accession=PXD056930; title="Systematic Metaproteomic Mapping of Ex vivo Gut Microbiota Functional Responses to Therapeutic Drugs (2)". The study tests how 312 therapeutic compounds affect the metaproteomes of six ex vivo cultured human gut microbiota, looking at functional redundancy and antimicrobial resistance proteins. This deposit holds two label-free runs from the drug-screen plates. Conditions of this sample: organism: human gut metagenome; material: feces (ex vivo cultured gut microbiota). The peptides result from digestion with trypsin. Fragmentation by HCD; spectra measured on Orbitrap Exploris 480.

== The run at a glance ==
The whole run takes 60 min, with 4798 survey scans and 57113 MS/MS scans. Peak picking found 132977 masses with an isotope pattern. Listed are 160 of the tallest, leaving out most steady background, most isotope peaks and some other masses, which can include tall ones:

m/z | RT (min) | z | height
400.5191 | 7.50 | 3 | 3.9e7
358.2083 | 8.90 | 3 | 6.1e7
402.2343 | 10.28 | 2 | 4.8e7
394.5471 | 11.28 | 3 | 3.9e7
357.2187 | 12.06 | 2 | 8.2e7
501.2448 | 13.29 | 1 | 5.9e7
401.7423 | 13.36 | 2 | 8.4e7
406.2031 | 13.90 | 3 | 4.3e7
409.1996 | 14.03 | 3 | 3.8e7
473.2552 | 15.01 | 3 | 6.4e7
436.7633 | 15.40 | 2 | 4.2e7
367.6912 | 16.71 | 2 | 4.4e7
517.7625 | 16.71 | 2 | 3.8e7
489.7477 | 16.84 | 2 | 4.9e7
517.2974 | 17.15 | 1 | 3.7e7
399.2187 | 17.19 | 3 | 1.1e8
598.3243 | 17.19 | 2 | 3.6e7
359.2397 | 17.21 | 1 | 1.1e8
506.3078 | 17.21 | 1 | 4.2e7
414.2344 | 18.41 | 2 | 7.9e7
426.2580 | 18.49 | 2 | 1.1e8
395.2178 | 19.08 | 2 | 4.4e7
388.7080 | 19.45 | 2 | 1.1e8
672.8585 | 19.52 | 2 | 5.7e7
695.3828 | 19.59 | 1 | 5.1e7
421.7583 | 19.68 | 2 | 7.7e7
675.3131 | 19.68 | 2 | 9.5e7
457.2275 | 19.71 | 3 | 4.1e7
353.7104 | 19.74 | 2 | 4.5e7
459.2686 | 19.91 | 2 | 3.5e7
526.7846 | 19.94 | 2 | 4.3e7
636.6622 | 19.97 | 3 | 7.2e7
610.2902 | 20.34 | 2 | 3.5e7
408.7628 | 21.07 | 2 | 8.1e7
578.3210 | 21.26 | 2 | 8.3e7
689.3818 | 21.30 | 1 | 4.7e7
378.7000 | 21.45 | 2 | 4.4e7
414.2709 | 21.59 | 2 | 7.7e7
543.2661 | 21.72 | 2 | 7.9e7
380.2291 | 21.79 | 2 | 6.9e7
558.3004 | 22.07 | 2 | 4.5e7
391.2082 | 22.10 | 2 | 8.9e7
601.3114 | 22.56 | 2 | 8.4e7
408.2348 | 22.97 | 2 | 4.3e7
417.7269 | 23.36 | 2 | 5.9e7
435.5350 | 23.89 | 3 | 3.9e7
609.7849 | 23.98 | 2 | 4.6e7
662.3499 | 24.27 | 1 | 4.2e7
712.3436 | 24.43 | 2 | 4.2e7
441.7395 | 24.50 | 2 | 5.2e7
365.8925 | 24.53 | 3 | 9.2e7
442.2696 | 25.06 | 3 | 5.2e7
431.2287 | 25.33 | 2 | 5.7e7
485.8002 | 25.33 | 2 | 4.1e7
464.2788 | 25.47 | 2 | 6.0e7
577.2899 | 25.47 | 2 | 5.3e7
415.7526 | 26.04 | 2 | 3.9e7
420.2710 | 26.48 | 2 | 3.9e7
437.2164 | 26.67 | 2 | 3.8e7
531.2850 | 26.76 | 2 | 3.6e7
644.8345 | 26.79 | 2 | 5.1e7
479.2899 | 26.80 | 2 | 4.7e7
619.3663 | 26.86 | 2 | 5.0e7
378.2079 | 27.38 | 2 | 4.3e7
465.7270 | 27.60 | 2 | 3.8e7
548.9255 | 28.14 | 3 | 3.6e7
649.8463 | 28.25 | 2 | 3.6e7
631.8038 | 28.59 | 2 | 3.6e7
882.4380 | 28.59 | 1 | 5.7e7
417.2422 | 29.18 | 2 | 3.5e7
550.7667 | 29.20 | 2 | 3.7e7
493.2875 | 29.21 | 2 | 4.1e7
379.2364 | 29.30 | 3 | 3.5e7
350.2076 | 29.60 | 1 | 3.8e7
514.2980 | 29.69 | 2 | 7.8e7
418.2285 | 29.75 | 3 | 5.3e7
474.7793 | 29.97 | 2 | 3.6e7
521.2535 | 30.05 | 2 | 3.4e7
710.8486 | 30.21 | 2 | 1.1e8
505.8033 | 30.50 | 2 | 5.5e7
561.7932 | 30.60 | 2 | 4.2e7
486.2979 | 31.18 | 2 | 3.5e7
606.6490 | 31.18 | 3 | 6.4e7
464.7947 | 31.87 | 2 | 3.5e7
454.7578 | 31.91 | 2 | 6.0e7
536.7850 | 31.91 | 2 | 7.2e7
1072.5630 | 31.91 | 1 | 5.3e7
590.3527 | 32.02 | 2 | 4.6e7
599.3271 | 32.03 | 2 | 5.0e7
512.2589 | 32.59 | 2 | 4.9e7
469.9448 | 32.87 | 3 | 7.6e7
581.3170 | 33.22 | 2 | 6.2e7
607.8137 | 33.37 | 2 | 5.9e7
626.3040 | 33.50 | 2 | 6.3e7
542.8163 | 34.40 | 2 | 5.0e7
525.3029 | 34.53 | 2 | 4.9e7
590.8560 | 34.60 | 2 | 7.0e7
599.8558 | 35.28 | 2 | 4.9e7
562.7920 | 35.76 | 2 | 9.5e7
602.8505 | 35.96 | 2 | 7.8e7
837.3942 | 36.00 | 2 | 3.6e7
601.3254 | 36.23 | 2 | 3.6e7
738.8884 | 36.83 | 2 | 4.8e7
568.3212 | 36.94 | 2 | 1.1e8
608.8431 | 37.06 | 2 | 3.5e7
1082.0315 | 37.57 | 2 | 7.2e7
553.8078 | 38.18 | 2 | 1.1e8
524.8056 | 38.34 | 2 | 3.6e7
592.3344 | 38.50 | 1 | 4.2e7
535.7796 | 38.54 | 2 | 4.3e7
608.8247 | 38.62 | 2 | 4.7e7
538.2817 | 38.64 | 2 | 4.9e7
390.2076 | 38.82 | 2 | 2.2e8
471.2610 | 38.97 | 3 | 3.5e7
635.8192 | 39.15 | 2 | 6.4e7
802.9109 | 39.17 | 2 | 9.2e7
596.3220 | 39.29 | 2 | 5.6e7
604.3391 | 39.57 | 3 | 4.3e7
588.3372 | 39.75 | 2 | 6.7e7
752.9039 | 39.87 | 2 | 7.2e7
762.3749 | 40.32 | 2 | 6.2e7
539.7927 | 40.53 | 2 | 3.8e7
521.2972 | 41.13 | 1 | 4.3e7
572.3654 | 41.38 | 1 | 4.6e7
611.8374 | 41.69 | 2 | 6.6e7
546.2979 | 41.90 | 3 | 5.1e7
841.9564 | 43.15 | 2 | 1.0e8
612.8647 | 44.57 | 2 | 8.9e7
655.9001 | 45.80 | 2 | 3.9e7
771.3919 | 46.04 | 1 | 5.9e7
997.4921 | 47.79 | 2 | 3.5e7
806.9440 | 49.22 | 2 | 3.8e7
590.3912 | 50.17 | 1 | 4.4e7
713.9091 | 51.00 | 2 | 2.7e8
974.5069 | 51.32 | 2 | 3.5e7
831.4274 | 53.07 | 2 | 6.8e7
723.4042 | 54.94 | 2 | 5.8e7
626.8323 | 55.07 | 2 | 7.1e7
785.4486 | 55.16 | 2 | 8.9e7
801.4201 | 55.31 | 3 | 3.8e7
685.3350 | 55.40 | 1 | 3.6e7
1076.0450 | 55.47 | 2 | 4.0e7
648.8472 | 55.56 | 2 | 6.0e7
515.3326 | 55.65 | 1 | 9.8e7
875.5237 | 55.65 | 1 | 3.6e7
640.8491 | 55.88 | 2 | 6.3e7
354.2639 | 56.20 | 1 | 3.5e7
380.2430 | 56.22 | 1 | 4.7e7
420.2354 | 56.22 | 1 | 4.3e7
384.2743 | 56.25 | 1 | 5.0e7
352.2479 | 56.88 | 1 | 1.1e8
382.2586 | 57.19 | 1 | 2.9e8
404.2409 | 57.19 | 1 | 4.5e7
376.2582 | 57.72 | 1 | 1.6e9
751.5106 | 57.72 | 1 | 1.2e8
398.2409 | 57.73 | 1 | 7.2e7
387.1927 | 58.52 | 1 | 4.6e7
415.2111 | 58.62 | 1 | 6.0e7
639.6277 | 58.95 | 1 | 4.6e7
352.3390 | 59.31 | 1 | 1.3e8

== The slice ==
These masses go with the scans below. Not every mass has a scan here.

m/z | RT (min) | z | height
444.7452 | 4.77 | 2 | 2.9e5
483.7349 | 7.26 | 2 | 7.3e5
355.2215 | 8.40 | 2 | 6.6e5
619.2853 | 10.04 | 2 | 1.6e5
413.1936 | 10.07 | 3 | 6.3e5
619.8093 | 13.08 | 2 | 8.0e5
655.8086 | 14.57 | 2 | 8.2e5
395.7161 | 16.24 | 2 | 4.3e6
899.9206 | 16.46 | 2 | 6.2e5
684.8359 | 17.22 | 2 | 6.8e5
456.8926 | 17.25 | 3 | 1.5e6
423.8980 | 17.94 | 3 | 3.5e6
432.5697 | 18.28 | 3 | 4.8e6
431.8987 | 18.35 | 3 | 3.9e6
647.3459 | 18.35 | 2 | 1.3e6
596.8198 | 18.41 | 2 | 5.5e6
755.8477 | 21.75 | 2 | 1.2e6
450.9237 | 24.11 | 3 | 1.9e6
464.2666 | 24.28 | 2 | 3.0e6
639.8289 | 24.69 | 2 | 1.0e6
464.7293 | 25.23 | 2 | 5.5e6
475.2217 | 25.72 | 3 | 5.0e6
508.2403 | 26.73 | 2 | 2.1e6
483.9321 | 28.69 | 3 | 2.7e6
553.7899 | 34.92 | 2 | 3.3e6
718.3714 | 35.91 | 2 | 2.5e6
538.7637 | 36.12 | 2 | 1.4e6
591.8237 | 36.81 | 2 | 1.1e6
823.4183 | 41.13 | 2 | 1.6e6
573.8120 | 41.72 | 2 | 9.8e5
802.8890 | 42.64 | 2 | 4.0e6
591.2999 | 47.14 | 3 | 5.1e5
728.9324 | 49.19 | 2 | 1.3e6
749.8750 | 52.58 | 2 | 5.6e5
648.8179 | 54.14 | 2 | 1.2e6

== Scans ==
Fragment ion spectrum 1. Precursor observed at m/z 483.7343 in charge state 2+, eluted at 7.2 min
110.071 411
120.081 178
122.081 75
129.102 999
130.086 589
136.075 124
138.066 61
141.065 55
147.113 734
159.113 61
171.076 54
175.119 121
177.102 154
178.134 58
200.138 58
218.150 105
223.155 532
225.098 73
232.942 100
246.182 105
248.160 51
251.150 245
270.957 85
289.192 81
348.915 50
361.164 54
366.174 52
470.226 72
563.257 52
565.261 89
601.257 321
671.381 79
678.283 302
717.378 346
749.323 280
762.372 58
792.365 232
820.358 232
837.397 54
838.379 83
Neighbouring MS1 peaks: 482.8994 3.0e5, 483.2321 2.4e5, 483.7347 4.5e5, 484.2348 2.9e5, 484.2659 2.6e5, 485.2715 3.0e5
Peak annotations: {"147.11": "y1", "218.15": "y2", "762.37": "y7", "563.26": "b5", "678.28": "b6", "749.32": "b7", "820.36": "b8", "129.10": "y1-18", "130.09": "y1-17", "200.14": "y2-18", "177.10": "a2", "792.37": "a8", "120.08": "Imm-F"}
Best candidate: GFSRDDAAK
How sure: almost certain, 99%

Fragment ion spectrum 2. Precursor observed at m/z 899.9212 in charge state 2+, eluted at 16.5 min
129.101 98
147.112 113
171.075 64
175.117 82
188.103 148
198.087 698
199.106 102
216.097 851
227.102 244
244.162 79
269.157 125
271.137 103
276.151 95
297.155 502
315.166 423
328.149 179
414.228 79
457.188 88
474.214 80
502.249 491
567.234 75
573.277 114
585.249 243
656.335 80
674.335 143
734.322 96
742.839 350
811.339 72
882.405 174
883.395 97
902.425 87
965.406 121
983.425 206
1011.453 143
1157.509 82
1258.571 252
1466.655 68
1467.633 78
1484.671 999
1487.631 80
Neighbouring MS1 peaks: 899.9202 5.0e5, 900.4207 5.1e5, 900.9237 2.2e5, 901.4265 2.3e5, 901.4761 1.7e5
Peak annotations: {"147.11": "y1", "276.15": "y2", "502.25": "y4", "674.34": "y6", "1258.57": "y11", "1484.67": "y13", "742.84": "y13(2+)", "216.10": "b2", "315.17": "b3", "129.10": "y1-18", "882.41": "y8-18", "883.40": "y8-17", "1011.45": "y9-17", "1466.66": "y13-18", "1467.63": "y13-17", "734.32": "y13-17(2+)", "198.09": "b2-18", "297.16": "b3-18", "188.10": "a2", "199.11": "int PE-28", "227.10": "int PE", "328.15": "int PET", "457.19": "int PETE", "585.25": "int PETEQ"}
Best candidate: NTVPETEQPETAPEEK
How sure: almost certain, 99%

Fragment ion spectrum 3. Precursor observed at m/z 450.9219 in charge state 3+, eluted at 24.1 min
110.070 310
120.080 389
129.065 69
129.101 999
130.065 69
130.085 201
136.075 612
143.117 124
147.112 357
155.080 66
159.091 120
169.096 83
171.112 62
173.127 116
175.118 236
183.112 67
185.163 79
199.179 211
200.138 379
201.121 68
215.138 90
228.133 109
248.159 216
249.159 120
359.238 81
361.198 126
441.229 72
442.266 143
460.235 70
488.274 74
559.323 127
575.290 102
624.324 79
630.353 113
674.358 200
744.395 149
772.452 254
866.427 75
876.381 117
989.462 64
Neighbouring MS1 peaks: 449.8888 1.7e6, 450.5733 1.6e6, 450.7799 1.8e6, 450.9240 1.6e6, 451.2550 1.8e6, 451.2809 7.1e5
Peak annotations: {"175.12": "y1", "359.24": "y3", "488.27": "y4", "630.35": "y6", "744.40": "y7", "441.23": "y8(2+)", "361.20": "b6(2+)", "110.07": "Imm-H"}
Best candidate: KLDLHNAAEIAR
How sure: almost certain, 99%

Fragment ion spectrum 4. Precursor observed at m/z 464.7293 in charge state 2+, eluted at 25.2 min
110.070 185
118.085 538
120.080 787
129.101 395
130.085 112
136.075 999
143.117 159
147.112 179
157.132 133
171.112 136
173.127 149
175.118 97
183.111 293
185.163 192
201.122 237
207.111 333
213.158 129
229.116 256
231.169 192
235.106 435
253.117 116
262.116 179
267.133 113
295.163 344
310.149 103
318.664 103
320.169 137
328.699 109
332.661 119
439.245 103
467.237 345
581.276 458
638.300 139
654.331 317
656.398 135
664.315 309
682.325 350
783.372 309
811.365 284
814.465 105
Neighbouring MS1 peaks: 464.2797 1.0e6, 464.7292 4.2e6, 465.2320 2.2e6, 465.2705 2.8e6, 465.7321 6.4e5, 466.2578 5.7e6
Peak annotations: {"118.09": "y1", "320.17": "b2", "467.24": "b3", "581.28": "b4", "682.33": "b5", "811.37": "b6", "229.12": "y2-18", "664.32": "b5-18", "332.66": "b5-18(2+)", "439.25": "a3", "654.33": "a5", "783.37": "a6", "262.12": "int FN", "120.08": "Imm-F", "136.08": "Imm-Y"}
Best candidate: RYFNTEV
How sure: highly likely, 90%

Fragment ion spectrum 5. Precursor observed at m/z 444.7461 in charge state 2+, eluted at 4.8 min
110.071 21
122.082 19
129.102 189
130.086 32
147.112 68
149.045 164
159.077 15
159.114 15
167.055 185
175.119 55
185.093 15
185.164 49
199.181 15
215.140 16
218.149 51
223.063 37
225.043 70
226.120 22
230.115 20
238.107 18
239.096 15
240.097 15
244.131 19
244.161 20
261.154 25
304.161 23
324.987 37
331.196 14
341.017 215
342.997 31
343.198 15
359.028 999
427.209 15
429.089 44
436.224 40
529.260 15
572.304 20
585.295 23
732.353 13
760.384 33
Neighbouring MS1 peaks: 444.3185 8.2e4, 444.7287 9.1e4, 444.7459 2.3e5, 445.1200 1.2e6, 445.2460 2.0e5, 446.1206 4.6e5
Peak annotations: {"147.11": "y1", "261.15": "y2", "760.38": "y7", "529.26": "b5", "129.10": "y1-18", "130.09": "y1-17", "244.13": "y2-17", "343.20": "y3-17", "436.22": "p-17(2+)"}
Best candidate: KGEDVVNK
How sure: highly likely, 90%

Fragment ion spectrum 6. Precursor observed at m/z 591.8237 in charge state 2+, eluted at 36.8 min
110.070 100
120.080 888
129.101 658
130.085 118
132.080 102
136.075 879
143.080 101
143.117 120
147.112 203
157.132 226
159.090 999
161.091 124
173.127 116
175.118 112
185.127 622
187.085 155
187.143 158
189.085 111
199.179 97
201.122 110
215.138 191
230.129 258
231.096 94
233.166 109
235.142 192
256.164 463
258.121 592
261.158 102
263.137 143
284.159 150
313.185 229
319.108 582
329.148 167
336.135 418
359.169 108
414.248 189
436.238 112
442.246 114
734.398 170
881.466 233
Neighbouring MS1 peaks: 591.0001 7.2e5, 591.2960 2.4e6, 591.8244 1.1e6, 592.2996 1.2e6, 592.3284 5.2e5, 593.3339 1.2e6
Peak annotations: {"147.11": "y1", "436.24": "y4", "734.40": "y7", "881.47": "y8", "189.09": "b2", "129.10": "y1-18", "130.09": "y1-17", "284.16": "b3-18", "161.09": "a2", "120.08": "Imm-F"}
Best candidate: STLFNAITSTK
How sure: almost certain, 99%

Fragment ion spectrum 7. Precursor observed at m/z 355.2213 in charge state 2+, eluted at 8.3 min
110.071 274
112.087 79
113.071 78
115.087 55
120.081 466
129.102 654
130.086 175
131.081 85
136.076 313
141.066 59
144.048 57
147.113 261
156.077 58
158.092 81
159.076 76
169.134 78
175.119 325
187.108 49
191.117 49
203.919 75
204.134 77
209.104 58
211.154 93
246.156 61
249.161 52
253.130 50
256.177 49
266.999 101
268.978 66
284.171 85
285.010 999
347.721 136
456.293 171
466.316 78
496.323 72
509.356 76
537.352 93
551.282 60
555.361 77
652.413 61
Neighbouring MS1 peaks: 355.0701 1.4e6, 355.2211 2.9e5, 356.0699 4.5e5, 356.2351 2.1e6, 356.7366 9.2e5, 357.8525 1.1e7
Peak annotations: {"147.11": "y1", "284.17": "y2", "496.32": "y4", "652.41": "y6", "129.10": "y1-18", "130.09": "y1-17", "110.07": "Imm-H"}
Best candidate: GGVVLHK
How sure: more likely than not, 75%
Also possible: anything else [less likely, 25%]

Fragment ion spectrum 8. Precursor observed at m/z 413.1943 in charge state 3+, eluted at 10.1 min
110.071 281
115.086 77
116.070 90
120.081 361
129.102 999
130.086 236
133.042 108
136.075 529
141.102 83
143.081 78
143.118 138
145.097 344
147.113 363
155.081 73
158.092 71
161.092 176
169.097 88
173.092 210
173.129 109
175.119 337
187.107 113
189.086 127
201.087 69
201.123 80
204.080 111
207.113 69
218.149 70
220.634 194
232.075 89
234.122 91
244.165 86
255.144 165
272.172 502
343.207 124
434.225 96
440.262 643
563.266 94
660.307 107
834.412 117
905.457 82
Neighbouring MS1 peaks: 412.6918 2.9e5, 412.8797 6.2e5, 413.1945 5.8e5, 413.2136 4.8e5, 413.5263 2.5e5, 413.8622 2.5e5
Peak annotations: {"147.11": "y1", "834.41": "y6", "905.46": "y7", "173.09": "b2", "129.10": "y1-18", "130.09": "y1-17", "155.08": "b2-18", "145.10": "a2", "133.04": "Imm-C(cam)"}
Best candidate: TAC[Carbamidomethyl]AEEC[Carbamidomethyl]IRK
How sure: highly likely, 90%

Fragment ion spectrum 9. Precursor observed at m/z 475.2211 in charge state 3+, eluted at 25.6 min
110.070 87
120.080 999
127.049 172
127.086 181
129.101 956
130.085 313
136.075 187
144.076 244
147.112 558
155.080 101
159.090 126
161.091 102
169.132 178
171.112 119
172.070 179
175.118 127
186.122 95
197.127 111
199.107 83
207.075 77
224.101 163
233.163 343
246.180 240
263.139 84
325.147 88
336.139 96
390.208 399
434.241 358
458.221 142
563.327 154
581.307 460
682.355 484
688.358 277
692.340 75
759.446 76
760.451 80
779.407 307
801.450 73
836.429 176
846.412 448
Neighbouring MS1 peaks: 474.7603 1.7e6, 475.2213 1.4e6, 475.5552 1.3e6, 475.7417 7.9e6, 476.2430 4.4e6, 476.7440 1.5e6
Peak annotations: {"147.11": "y1", "186.12": "b2", "390.21": "b4", "129.10": "y1-18", "130.09": "y1-17", "110.07": "Imm-H", "120.08": "Imm-F"}
Best candidate: GKFGPHQ[Deamidated]DMMFK
How sure: less likely, 30%
Also possible: anything else [more likely than not, 70%]

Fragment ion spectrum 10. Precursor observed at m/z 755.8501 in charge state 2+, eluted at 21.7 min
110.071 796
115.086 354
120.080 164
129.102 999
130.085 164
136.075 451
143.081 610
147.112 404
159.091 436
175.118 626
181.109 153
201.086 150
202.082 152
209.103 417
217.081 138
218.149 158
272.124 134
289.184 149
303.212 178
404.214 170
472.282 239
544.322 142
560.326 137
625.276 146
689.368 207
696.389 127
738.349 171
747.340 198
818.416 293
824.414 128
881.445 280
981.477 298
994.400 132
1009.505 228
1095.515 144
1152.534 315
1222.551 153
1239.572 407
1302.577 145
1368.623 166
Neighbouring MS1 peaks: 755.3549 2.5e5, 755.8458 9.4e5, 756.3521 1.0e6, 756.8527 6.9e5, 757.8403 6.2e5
Peak annotations: {"147.11": "y1", "218.15": "y2", "289.18": "y3", "404.21": "y4", "1302.58": "y11", "209.10": "b2", "994.40": "b8", "129.10": "y1-18", "130.09": "y1-17", "181.11": "a2", "110.07": "Imm-H", "136.08": "Imm-Y"}
Best candidate: HADEQYSYIDAAK
How sure: highly likely, 90%

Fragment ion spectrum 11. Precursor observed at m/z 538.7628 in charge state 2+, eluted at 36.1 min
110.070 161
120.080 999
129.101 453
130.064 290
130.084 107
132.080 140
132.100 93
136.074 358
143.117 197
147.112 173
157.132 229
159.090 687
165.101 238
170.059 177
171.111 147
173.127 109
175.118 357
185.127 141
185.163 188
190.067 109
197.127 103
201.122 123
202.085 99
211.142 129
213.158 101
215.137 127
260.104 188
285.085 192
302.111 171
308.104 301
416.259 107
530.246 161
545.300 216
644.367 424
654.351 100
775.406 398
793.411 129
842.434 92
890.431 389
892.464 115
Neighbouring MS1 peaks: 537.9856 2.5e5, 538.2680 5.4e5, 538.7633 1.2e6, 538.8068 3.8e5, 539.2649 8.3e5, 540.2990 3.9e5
Peak annotations: {"175.12": "y1", "416.26": "y3", "545.30": "y4", "644.37": "y5", "775.41": "y6", "890.43": "y7", "302.11": "b2", "530.25": "p-17(2+)", "159.09": "Imm-W"}
Best candidate: WDMVEQLR
How sure: almost certain, 99%

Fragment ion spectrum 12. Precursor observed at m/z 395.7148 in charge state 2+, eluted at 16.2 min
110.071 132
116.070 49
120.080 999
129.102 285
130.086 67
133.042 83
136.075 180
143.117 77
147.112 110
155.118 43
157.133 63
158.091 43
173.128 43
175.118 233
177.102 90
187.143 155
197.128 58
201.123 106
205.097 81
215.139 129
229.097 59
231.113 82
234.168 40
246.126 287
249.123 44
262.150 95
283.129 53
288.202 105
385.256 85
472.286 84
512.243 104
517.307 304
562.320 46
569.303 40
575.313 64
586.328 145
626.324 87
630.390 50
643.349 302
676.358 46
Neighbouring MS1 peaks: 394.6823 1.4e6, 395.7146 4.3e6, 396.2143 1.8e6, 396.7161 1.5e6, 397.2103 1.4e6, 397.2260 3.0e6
Peak annotations: {"175.12": "y1", "517.31": "y5", "630.39": "y6", "158.09": "y1-17", "133.04": "a1", "246.13": "a2"}
Best candidate: C[Carbamidomethyl]LGAITR
How sure: more likely than not, 75%
Also possible: anything else [less likely, 25%]

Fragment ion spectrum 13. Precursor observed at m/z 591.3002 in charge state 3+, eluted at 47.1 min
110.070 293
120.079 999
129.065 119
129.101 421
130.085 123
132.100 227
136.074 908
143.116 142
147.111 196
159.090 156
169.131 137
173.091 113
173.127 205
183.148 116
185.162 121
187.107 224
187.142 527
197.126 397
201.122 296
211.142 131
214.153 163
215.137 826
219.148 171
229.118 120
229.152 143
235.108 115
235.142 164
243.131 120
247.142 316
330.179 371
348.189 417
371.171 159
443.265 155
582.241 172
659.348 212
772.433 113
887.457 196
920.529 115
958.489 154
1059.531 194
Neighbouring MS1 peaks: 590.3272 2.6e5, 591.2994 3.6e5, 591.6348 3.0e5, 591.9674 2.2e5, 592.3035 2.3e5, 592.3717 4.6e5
Peak annotations: {"147.11": "y1", "659.35": "y5", "330.18": "y5(2+)", "772.43": "y6", "887.46": "y7", "958.49": "y8", "1059.53": "y9", "129.10": "y1-18", "130.09": "y1-17", "229.15": "y2-17", "582.24": "b5-18", "214.15": "a2", "110.07": "Imm-H", "120.08": "Imm-F"}
Best candidate: QINDEITADIFEHVK
How sure: highly likely, 90%

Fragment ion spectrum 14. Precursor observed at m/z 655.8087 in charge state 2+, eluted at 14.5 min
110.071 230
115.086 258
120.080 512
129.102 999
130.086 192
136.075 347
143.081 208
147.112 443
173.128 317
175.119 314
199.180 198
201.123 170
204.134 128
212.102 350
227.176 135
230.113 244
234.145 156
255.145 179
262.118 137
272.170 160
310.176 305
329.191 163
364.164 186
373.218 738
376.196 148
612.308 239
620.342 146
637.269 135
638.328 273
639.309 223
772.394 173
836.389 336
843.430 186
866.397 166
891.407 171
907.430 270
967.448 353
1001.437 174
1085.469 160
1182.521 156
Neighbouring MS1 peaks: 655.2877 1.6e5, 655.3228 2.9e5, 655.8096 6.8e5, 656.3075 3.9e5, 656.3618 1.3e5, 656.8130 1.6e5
Peak annotations: {"147.11": "y1", "310.18": "y2", "1085.47": "y9", "1182.52": "y10", "1001.44": "b9", "129.10": "y1-18", "130.09": "y1-17", "136.08": "Imm-Y"}
Best candidate: KPSELSDEDYK
How sure: more likely than not, 80%
Also possible: anything else [less likely, 20%]

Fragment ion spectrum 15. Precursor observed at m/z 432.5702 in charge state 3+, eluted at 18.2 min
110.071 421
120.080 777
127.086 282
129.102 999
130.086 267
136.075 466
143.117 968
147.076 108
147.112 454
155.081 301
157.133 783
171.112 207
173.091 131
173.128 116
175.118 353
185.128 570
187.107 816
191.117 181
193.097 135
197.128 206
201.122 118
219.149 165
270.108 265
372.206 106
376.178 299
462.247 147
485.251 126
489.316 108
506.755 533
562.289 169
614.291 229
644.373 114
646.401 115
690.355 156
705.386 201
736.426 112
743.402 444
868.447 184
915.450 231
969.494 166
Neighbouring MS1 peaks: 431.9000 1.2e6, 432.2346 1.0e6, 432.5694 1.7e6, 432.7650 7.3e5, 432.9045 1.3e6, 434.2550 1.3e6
Peak annotations: {"175.12": "y1", "489.32": "y4", "705.39": "y6", "868.45": "y7", "969.49": "y8", "485.25": "y8(2+)", "562.29": "y10(2+)", "171.11": "b2", "915.45": "b9-18", "143.12": "a2", "136.08": "Imm-Y"}
Best candidate: GIGPTYTDKVSR as its M+2 isotope
How sure: highly likely, 90%

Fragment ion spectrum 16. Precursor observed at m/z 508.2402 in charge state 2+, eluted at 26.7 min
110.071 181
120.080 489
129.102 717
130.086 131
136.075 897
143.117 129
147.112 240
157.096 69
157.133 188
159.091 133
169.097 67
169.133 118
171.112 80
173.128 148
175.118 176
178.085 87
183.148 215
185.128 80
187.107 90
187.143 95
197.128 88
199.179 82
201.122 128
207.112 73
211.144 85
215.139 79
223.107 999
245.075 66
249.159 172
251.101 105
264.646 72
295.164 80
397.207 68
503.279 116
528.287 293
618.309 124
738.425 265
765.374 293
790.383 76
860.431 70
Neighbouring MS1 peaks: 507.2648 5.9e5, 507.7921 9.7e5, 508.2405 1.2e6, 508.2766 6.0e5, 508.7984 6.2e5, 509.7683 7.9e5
Peak annotations: {"147.11": "y1", "503.28": "y4", "618.31": "y5", "765.37": "y6", "251.10": "b2", "129.10": "y1-18", "130.09": "y1-17", "223.11": "a2", "245.08": "int DE", "120.08": "Imm-F", "136.08": "Imm-Y"}
Best candidate: SYFDENLK
How sure: highly likely, 95%

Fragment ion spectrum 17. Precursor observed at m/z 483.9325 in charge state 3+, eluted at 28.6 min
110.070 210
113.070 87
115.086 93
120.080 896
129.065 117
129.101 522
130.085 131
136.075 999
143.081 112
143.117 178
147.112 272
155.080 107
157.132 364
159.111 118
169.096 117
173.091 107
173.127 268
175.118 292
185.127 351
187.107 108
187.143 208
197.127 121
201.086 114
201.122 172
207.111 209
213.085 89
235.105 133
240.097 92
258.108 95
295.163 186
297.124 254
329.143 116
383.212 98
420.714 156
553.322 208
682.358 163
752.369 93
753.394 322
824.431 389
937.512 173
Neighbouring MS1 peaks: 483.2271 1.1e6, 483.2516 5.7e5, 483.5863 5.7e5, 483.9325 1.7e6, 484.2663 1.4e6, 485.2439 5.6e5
Peak annotations: {"175.12": "y1", "383.21": "y3", "553.32": "y5", "682.36": "y6", "753.39": "y7", "824.43": "y8", "937.51": "y9", "185.13": "b2", "157.13": "a2", "240.10": "int AEG-18", "258.11": "int AEG", "329.14": "int AEQ", "110.07": "Imm-H"}
Best candidate: LAAEQLAAEGIHAR
How sure: more likely than not, 75%
Also possible: IAAEQLAAEGIHAR [less likely, 25%]

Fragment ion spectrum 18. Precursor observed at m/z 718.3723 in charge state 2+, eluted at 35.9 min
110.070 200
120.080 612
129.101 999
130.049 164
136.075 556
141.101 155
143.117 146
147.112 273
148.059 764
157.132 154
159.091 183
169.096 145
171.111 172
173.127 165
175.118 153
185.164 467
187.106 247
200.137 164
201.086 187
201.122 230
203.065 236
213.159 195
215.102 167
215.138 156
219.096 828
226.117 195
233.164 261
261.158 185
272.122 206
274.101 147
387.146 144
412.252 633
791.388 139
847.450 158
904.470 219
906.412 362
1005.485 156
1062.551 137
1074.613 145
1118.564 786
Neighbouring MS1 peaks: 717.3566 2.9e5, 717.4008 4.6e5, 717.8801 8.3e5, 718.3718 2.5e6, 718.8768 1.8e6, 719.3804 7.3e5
Peak annotations: {"148.06": "y1", "219.10": "y2", "213.16": "b2", "847.45": "b7", "904.47": "b8", "1118.56": "b10", "130.05": "y1-18", "201.09": "y2-18", "185.16": "a2", "272.12": "int DGV", "387.15": "int DGVD", "136.08": "Imm-Y"}
Best candidate: LVKDYLDGVDVAE
How sure: almost certain, 99%

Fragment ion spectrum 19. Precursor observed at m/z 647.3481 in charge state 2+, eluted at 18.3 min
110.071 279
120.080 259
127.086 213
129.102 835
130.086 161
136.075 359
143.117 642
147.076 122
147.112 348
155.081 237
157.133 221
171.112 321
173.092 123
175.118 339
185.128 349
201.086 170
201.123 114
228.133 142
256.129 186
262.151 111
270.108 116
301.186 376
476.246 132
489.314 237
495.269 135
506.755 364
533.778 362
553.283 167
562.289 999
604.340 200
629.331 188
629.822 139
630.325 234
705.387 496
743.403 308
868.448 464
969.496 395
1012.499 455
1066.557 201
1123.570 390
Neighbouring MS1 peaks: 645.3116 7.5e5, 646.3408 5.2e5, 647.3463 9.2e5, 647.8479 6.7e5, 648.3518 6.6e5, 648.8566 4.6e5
Peak annotations: {"175.12": "y1", "262.15": "y2", "489.31": "y4", "604.34": "y5", "705.39": "y6", "868.45": "y7", "969.50": "y8", "1066.56": "y9", "533.78": "y9(2+)", "1123.57": "y10", "562.29": "y10(2+)", "171.11": "b2", "228.13": "b3", "476.25": "y8-18(2+)", "553.28": "y10-18(2+)", "143.12": "a2", "127.09": "int GP-28", "155.08": "int GP", "256.13": "int GPT", "136.08": "Imm-Y"}
Best candidate: GIGPTYTDKVSR
How sure: highly likely, 90%

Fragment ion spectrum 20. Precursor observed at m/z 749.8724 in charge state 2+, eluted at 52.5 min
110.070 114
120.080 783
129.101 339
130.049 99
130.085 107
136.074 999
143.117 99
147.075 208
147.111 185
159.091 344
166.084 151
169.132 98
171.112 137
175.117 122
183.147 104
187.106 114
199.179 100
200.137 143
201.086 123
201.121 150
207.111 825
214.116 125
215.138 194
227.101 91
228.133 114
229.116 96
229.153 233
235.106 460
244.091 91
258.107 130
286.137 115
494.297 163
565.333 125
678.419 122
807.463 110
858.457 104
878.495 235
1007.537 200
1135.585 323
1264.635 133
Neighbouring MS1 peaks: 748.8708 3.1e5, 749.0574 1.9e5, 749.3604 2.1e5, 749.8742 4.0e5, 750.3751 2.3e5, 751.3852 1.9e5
Peak annotations: {"147.11": "y1", "494.30": "y4", "565.33": "y5", "678.42": "y6", "807.46": "y7", "878.50": "y8", "1007.54": "y9", "1135.59": "y11", "1264.64": "y12", "235.11": "b2", "129.10": "y1-18", "130.09": "y1-17", "207.11": "a2", "201.09": "int AE", "258.11": "int EGA", "120.08": "Imm-F", "136.07": "Imm-Y"}
Best candidate: AYEGAEAEIASFLK
How sure: almost certain, 99%

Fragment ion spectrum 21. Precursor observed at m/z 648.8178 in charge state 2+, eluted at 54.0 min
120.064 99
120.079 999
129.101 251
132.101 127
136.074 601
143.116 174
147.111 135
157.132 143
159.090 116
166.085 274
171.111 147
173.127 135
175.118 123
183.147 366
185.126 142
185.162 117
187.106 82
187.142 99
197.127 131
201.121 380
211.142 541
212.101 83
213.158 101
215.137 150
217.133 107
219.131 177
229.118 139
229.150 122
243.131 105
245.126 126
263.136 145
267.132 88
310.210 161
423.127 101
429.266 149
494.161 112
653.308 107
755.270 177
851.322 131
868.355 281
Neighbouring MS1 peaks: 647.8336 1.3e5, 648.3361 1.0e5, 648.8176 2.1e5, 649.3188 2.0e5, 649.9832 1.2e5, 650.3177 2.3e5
Peak annotations: {"120.06": "y1", "219.13": "y2", "429.27": "y4", "423.13": "b3", "494.16": "b4", "755.27": "b6", "868.36": "b7", "201.12": "y2-18", "851.32": "b7-17", "310.21": "int PLV", "120.08": "Imm-F"}
Best candidate: FC[Carbamidomethyl]DAFNIPLVT
How sure: almost certain, 99%

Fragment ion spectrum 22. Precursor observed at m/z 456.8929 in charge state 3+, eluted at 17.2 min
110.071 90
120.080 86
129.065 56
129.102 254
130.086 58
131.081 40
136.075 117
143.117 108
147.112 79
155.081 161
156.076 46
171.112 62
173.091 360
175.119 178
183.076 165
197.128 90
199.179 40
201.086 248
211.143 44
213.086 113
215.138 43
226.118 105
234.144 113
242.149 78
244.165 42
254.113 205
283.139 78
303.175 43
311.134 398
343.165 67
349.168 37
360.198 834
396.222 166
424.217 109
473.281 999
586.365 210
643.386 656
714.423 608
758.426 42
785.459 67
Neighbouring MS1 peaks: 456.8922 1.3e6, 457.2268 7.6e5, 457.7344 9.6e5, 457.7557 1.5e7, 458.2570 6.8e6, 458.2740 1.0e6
Peak annotations: {"147.11": "y1", "234.14": "y2", "349.17": "y3", "129.10": "y1-18", "130.09": "y1-17", "131.08": "a2", "120.08": "Imm-F"}
Best candidate: ASEQKDFTIDSK
How sure: highly likely, 90%

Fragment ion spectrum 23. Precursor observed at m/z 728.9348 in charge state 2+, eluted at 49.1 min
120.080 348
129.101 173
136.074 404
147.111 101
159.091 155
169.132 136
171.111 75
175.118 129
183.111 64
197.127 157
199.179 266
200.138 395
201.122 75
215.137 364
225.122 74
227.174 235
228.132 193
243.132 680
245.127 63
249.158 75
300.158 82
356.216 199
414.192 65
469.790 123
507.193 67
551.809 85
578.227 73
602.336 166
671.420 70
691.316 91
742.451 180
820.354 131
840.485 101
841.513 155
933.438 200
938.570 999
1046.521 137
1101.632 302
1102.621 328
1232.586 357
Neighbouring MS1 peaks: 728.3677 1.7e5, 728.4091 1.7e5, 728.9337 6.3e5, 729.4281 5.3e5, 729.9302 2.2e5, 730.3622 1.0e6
Peak annotations: {"175.12": "y1", "671.42": "y6", "742.45": "y7", "841.51": "y8", "938.57": "y9", "469.79": "y9(2+)", "1101.63": "y10", "243.13": "b2", "356.22": "b3", "225.12": "b2-18", "215.14": "a2", "169.13": "int PV-28", "171.11": "int VA", "197.13": "int PV", "199.18": "int LI-28", "200.14": "int LN-28", "227.17": "int LI", "228.13": "int LN", "136.07": "Imm-Y"}
Best candidate: ELIYPVALNVGLR
How sure: highly likely, 90%

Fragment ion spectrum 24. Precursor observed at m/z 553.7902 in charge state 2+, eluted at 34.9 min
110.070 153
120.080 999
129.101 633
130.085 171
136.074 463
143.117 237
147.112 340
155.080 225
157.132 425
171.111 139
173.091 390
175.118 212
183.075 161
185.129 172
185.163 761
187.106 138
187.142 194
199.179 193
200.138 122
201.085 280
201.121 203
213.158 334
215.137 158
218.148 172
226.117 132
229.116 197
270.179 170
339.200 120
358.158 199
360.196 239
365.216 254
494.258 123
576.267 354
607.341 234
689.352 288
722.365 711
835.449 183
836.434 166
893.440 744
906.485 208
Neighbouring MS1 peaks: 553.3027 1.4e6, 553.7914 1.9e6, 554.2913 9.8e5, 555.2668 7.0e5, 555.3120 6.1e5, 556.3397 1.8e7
Peak annotations: {"147.11": "y1", "218.15": "y2", "365.22": "y3", "494.26": "y4", "607.34": "y5", "722.37": "y6", "835.45": "y7", "906.49": "y8", "201.09": "b2", "129.10": "y1-18", "130.09": "y1-17", "200.14": "y2-18", "201.12": "y2-17", "183.08": "b2-18", "173.09": "a2", "358.16": "int DLE", "120.08": "Imm-F"}
Best candidate: EAAIDLEFAK
How sure: almost certain, 99%

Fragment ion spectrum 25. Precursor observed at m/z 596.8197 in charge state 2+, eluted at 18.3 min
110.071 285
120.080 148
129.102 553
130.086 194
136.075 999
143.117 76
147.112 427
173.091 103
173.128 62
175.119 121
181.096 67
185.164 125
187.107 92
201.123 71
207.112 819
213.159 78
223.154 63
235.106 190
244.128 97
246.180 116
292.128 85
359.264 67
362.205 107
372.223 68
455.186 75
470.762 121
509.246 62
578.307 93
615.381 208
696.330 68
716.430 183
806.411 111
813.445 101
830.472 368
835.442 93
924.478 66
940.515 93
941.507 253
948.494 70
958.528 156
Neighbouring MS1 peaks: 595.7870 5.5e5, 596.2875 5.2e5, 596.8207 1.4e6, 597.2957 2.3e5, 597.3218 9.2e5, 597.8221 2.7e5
Peak annotations: {"147.11": "y1", "246.18": "y2", "359.26": "y3", "615.38": "y6", "716.43": "y7", "830.47": "y8", "958.53": "y9", "235.11": "b2", "129.10": "y1-18", "130.09": "y1-17", "813.45": "y8-17", "940.52": "y9-18", "941.51": "y9-17", "470.76": "y9-18(2+)", "207.11": "a2", "185.16": "int LV-28", "213.16": "int LV", "292.13": "int YQ", "136.08": "Imm-Y"}
Best candidate: AYQNTGAQLVK
How sure: almost certain, 99%

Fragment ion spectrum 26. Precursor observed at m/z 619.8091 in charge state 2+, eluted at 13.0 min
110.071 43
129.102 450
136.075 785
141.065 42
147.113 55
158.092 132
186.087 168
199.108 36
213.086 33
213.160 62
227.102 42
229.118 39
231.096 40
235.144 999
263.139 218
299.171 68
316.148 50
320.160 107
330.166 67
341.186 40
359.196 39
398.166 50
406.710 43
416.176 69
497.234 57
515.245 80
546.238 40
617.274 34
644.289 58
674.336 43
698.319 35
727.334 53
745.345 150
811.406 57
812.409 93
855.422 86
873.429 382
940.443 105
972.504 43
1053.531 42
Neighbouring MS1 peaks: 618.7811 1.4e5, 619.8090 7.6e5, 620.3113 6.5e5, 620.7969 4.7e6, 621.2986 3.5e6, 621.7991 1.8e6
Peak annotations: {"147.11": "y1", "698.32": "y6", "811.41": "y7", "940.44": "y8", "1053.53": "y9", "186.09": "b2", "299.17": "b3", "129.10": "y1-18", "158.09": "a2", "110.07": "Imm-H"}
Best candidate: NAIEIDNHGQK
How sure: highly likely, 85%
Also possible: anything else [less likely, 15%]

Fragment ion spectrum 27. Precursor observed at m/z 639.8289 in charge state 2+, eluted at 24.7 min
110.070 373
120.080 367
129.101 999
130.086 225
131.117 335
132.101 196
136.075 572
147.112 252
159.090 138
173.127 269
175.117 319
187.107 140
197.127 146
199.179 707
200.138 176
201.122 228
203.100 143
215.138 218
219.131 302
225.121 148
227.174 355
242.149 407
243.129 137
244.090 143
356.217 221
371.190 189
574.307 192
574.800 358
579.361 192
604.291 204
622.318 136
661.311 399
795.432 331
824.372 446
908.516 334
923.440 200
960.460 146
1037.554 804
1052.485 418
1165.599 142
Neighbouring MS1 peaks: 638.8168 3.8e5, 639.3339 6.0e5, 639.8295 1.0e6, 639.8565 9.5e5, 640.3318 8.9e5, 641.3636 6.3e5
Peak annotations: {"147.11": "y1", "604.29": "y6", "661.31": "y7", "824.37": "y8", "923.44": "y9", "1052.49": "y10", "227.17": "b2", "356.22": "b3", "129.10": "y1-18", "130.09": "y1-17", "187.11": "y2-17", "199.18": "a2", "136.08": "Imm-Y"}
Best candidate: IIEVYGPESSGK
How sure: highly likely, 95%

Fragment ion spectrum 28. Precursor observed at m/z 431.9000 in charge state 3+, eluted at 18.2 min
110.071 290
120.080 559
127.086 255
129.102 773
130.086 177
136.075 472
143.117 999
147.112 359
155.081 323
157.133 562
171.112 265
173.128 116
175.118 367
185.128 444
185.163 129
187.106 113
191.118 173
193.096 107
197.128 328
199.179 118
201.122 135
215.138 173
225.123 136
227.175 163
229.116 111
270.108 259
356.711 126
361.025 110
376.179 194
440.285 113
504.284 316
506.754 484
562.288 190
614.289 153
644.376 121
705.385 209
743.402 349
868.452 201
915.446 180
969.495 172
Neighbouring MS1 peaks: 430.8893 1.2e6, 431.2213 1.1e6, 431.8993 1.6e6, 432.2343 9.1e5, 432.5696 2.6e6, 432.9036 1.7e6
Same neutral mass as scan 19, in a different charge state and at about the same time. Shared peaks include that scan's b2, y1, y6, y7, y8 and y10(2+).
Peak annotations: {"175.12": "y1", "705.39": "y6", "868.45": "y7", "969.50": "y8", "562.29": "y10(2+)", "171.11": "b2", "915.45": "b9-18", "143.12": "a2", "136.08": "Imm-Y"}
Best candidate: GIGPTYTDKVSR
How sure: highly likely, 90%

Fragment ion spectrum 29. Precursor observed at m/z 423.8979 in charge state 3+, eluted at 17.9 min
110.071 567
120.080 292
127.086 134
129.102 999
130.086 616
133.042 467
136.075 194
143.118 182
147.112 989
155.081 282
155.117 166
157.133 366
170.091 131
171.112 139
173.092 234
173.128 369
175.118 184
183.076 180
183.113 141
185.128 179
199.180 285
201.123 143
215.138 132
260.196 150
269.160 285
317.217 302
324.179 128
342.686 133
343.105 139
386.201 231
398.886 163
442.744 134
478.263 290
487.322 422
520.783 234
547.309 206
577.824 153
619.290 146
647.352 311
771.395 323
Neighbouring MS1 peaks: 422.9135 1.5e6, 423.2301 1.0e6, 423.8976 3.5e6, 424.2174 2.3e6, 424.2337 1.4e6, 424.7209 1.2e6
Peak annotations: {"147.11": "y1", "260.20": "y2", "547.31": "y5", "342.69": "y6(2+)", "771.40": "y7", "442.74": "y8(2+)", "478.26": "y9(2+)", "386.20": "b5", "129.10": "y1-18", "130.09": "y1-17", "110.07": "Imm-H"}
Best candidate: GGTVALSHDATIK
How sure: almost certain, 99%

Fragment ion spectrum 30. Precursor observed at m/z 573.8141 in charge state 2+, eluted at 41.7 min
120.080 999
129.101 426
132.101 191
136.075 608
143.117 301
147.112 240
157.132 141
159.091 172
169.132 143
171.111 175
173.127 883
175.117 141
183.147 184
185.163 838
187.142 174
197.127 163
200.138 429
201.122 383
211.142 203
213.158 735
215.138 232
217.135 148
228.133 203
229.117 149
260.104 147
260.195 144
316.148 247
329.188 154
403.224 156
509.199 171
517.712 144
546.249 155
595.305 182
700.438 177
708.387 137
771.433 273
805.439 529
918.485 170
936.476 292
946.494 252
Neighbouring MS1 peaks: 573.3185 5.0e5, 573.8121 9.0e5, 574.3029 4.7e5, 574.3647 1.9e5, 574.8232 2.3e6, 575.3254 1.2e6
Peak annotations: {"147.11": "y1", "946.49": "y10", "201.12": "b2", "316.15": "b3", "129.10": "y1-18", "200.14": "y2-18", "173.13": "a2", "260.10": "int MAG"}
Best candidate: SLDMAGLIAGAK
How sure: more likely than not, 65%
Also possible: anything else [less likely, 35%]

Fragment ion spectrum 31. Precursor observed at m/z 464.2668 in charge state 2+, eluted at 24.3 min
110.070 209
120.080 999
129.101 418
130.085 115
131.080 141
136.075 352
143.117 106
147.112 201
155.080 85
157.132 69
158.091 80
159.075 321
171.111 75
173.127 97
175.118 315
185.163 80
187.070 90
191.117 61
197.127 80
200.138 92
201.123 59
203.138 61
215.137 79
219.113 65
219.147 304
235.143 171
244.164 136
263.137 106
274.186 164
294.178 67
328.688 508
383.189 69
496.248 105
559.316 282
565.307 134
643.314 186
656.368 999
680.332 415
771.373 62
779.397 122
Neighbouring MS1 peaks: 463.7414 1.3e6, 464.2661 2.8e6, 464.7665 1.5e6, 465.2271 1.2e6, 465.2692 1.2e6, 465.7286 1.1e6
Peak annotations: {"175.12": "y1", "274.19": "y2", "559.32": "y5", "656.37": "y6", "328.69": "y6(2+)", "159.08": "b2", "158.09": "y1-17", "131.08": "a2", "244.16": "a3", "383.19": "int PGVE"}
Best candidate: SAIPGVEVR
How sure: almost certain, 99%

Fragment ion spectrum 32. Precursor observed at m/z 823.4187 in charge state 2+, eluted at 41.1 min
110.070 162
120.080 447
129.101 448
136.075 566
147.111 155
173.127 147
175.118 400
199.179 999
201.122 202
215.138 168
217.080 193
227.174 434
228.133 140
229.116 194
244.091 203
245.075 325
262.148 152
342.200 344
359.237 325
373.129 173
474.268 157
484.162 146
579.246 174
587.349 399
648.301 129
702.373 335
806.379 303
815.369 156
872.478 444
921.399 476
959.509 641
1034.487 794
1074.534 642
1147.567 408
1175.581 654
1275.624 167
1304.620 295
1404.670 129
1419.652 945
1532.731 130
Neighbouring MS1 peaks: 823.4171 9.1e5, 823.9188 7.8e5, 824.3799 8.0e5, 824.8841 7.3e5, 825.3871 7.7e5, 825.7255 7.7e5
Peak annotations: {"175.12": "y1", "359.24": "y3", "474.27": "y4", "587.35": "y5", "702.37": "y6", "872.48": "y8", "959.51": "y9", "1074.53": "y10", "1175.58": "y11", "1304.62": "y12", "1419.65": "y13", "1532.73": "y14", "227.17": "b2", "342.20": "b3", "199.18": "a2", "201.12": "int LD-28", "217.08": "int TD", "229.12": "int LD", "245.08": "int DE"}
Best candidate: ILDETDSGLDIDALR
How sure: almost certain, 99%

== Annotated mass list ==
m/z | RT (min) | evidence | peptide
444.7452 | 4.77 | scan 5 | KGEDVVNK
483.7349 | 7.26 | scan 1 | GFSRDDAAK
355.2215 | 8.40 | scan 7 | GGVVLHK (uncertain)
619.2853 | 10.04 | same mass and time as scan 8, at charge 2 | TAC[Carbamidomethyl]AEEC[Carbamidomethyl]IRK
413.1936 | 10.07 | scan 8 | TAC[Carbamidomethyl]AEEC[Carbamidomethyl]IRK
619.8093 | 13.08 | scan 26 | NAIEIDNHGQK
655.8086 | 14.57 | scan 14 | KPSELSDEDYK (uncertain)
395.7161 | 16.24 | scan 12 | C[Carbamidomethyl]LGAITR (uncertain)
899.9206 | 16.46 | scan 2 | NTVPETEQPETAPEEK
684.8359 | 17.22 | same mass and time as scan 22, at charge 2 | ASEQKDFTIDSK
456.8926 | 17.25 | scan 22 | ASEQKDFTIDSK
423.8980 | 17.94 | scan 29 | GGTVALSHDATIK
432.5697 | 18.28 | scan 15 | GIGPTYTDKVSR as its M+2 isotope
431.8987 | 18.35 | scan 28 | GIGPTYTDKVSR
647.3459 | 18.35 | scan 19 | GIGPTYTDKVSR
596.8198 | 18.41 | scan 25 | AYQNTGAQLVK
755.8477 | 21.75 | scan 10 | HADEQYSYIDAAK
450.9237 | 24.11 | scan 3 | KLDLHNAAEIAR
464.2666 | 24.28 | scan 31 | SAIPGVEVR
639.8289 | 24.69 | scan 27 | IIEVYGPESSGK
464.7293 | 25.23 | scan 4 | RYFNTEV
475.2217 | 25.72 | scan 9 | GKFGPHQ[Deamidated]DMMFK (only a guess)
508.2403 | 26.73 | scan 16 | SYFDENLK
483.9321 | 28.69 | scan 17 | LAAEQLAAEGIHAR (I or L uncertain)
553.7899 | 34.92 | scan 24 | EAAIDLEFAK
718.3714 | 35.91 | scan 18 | LVKDYLDGVDVAE
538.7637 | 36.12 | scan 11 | WDMVEQLR
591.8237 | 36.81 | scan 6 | STLFNAITSTK
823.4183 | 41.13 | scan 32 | ILDETDSGLDIDALR
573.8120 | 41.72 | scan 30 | SLDMAGLIAGAK (uncertain)
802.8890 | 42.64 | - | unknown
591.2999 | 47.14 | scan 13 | QINDEITADIFEHVK
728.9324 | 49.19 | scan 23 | ELIYPVALNVGLR
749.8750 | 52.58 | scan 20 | AYEGAEAEIASFLK
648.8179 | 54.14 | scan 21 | FC[Carbamidomethyl]DAFNIPLVT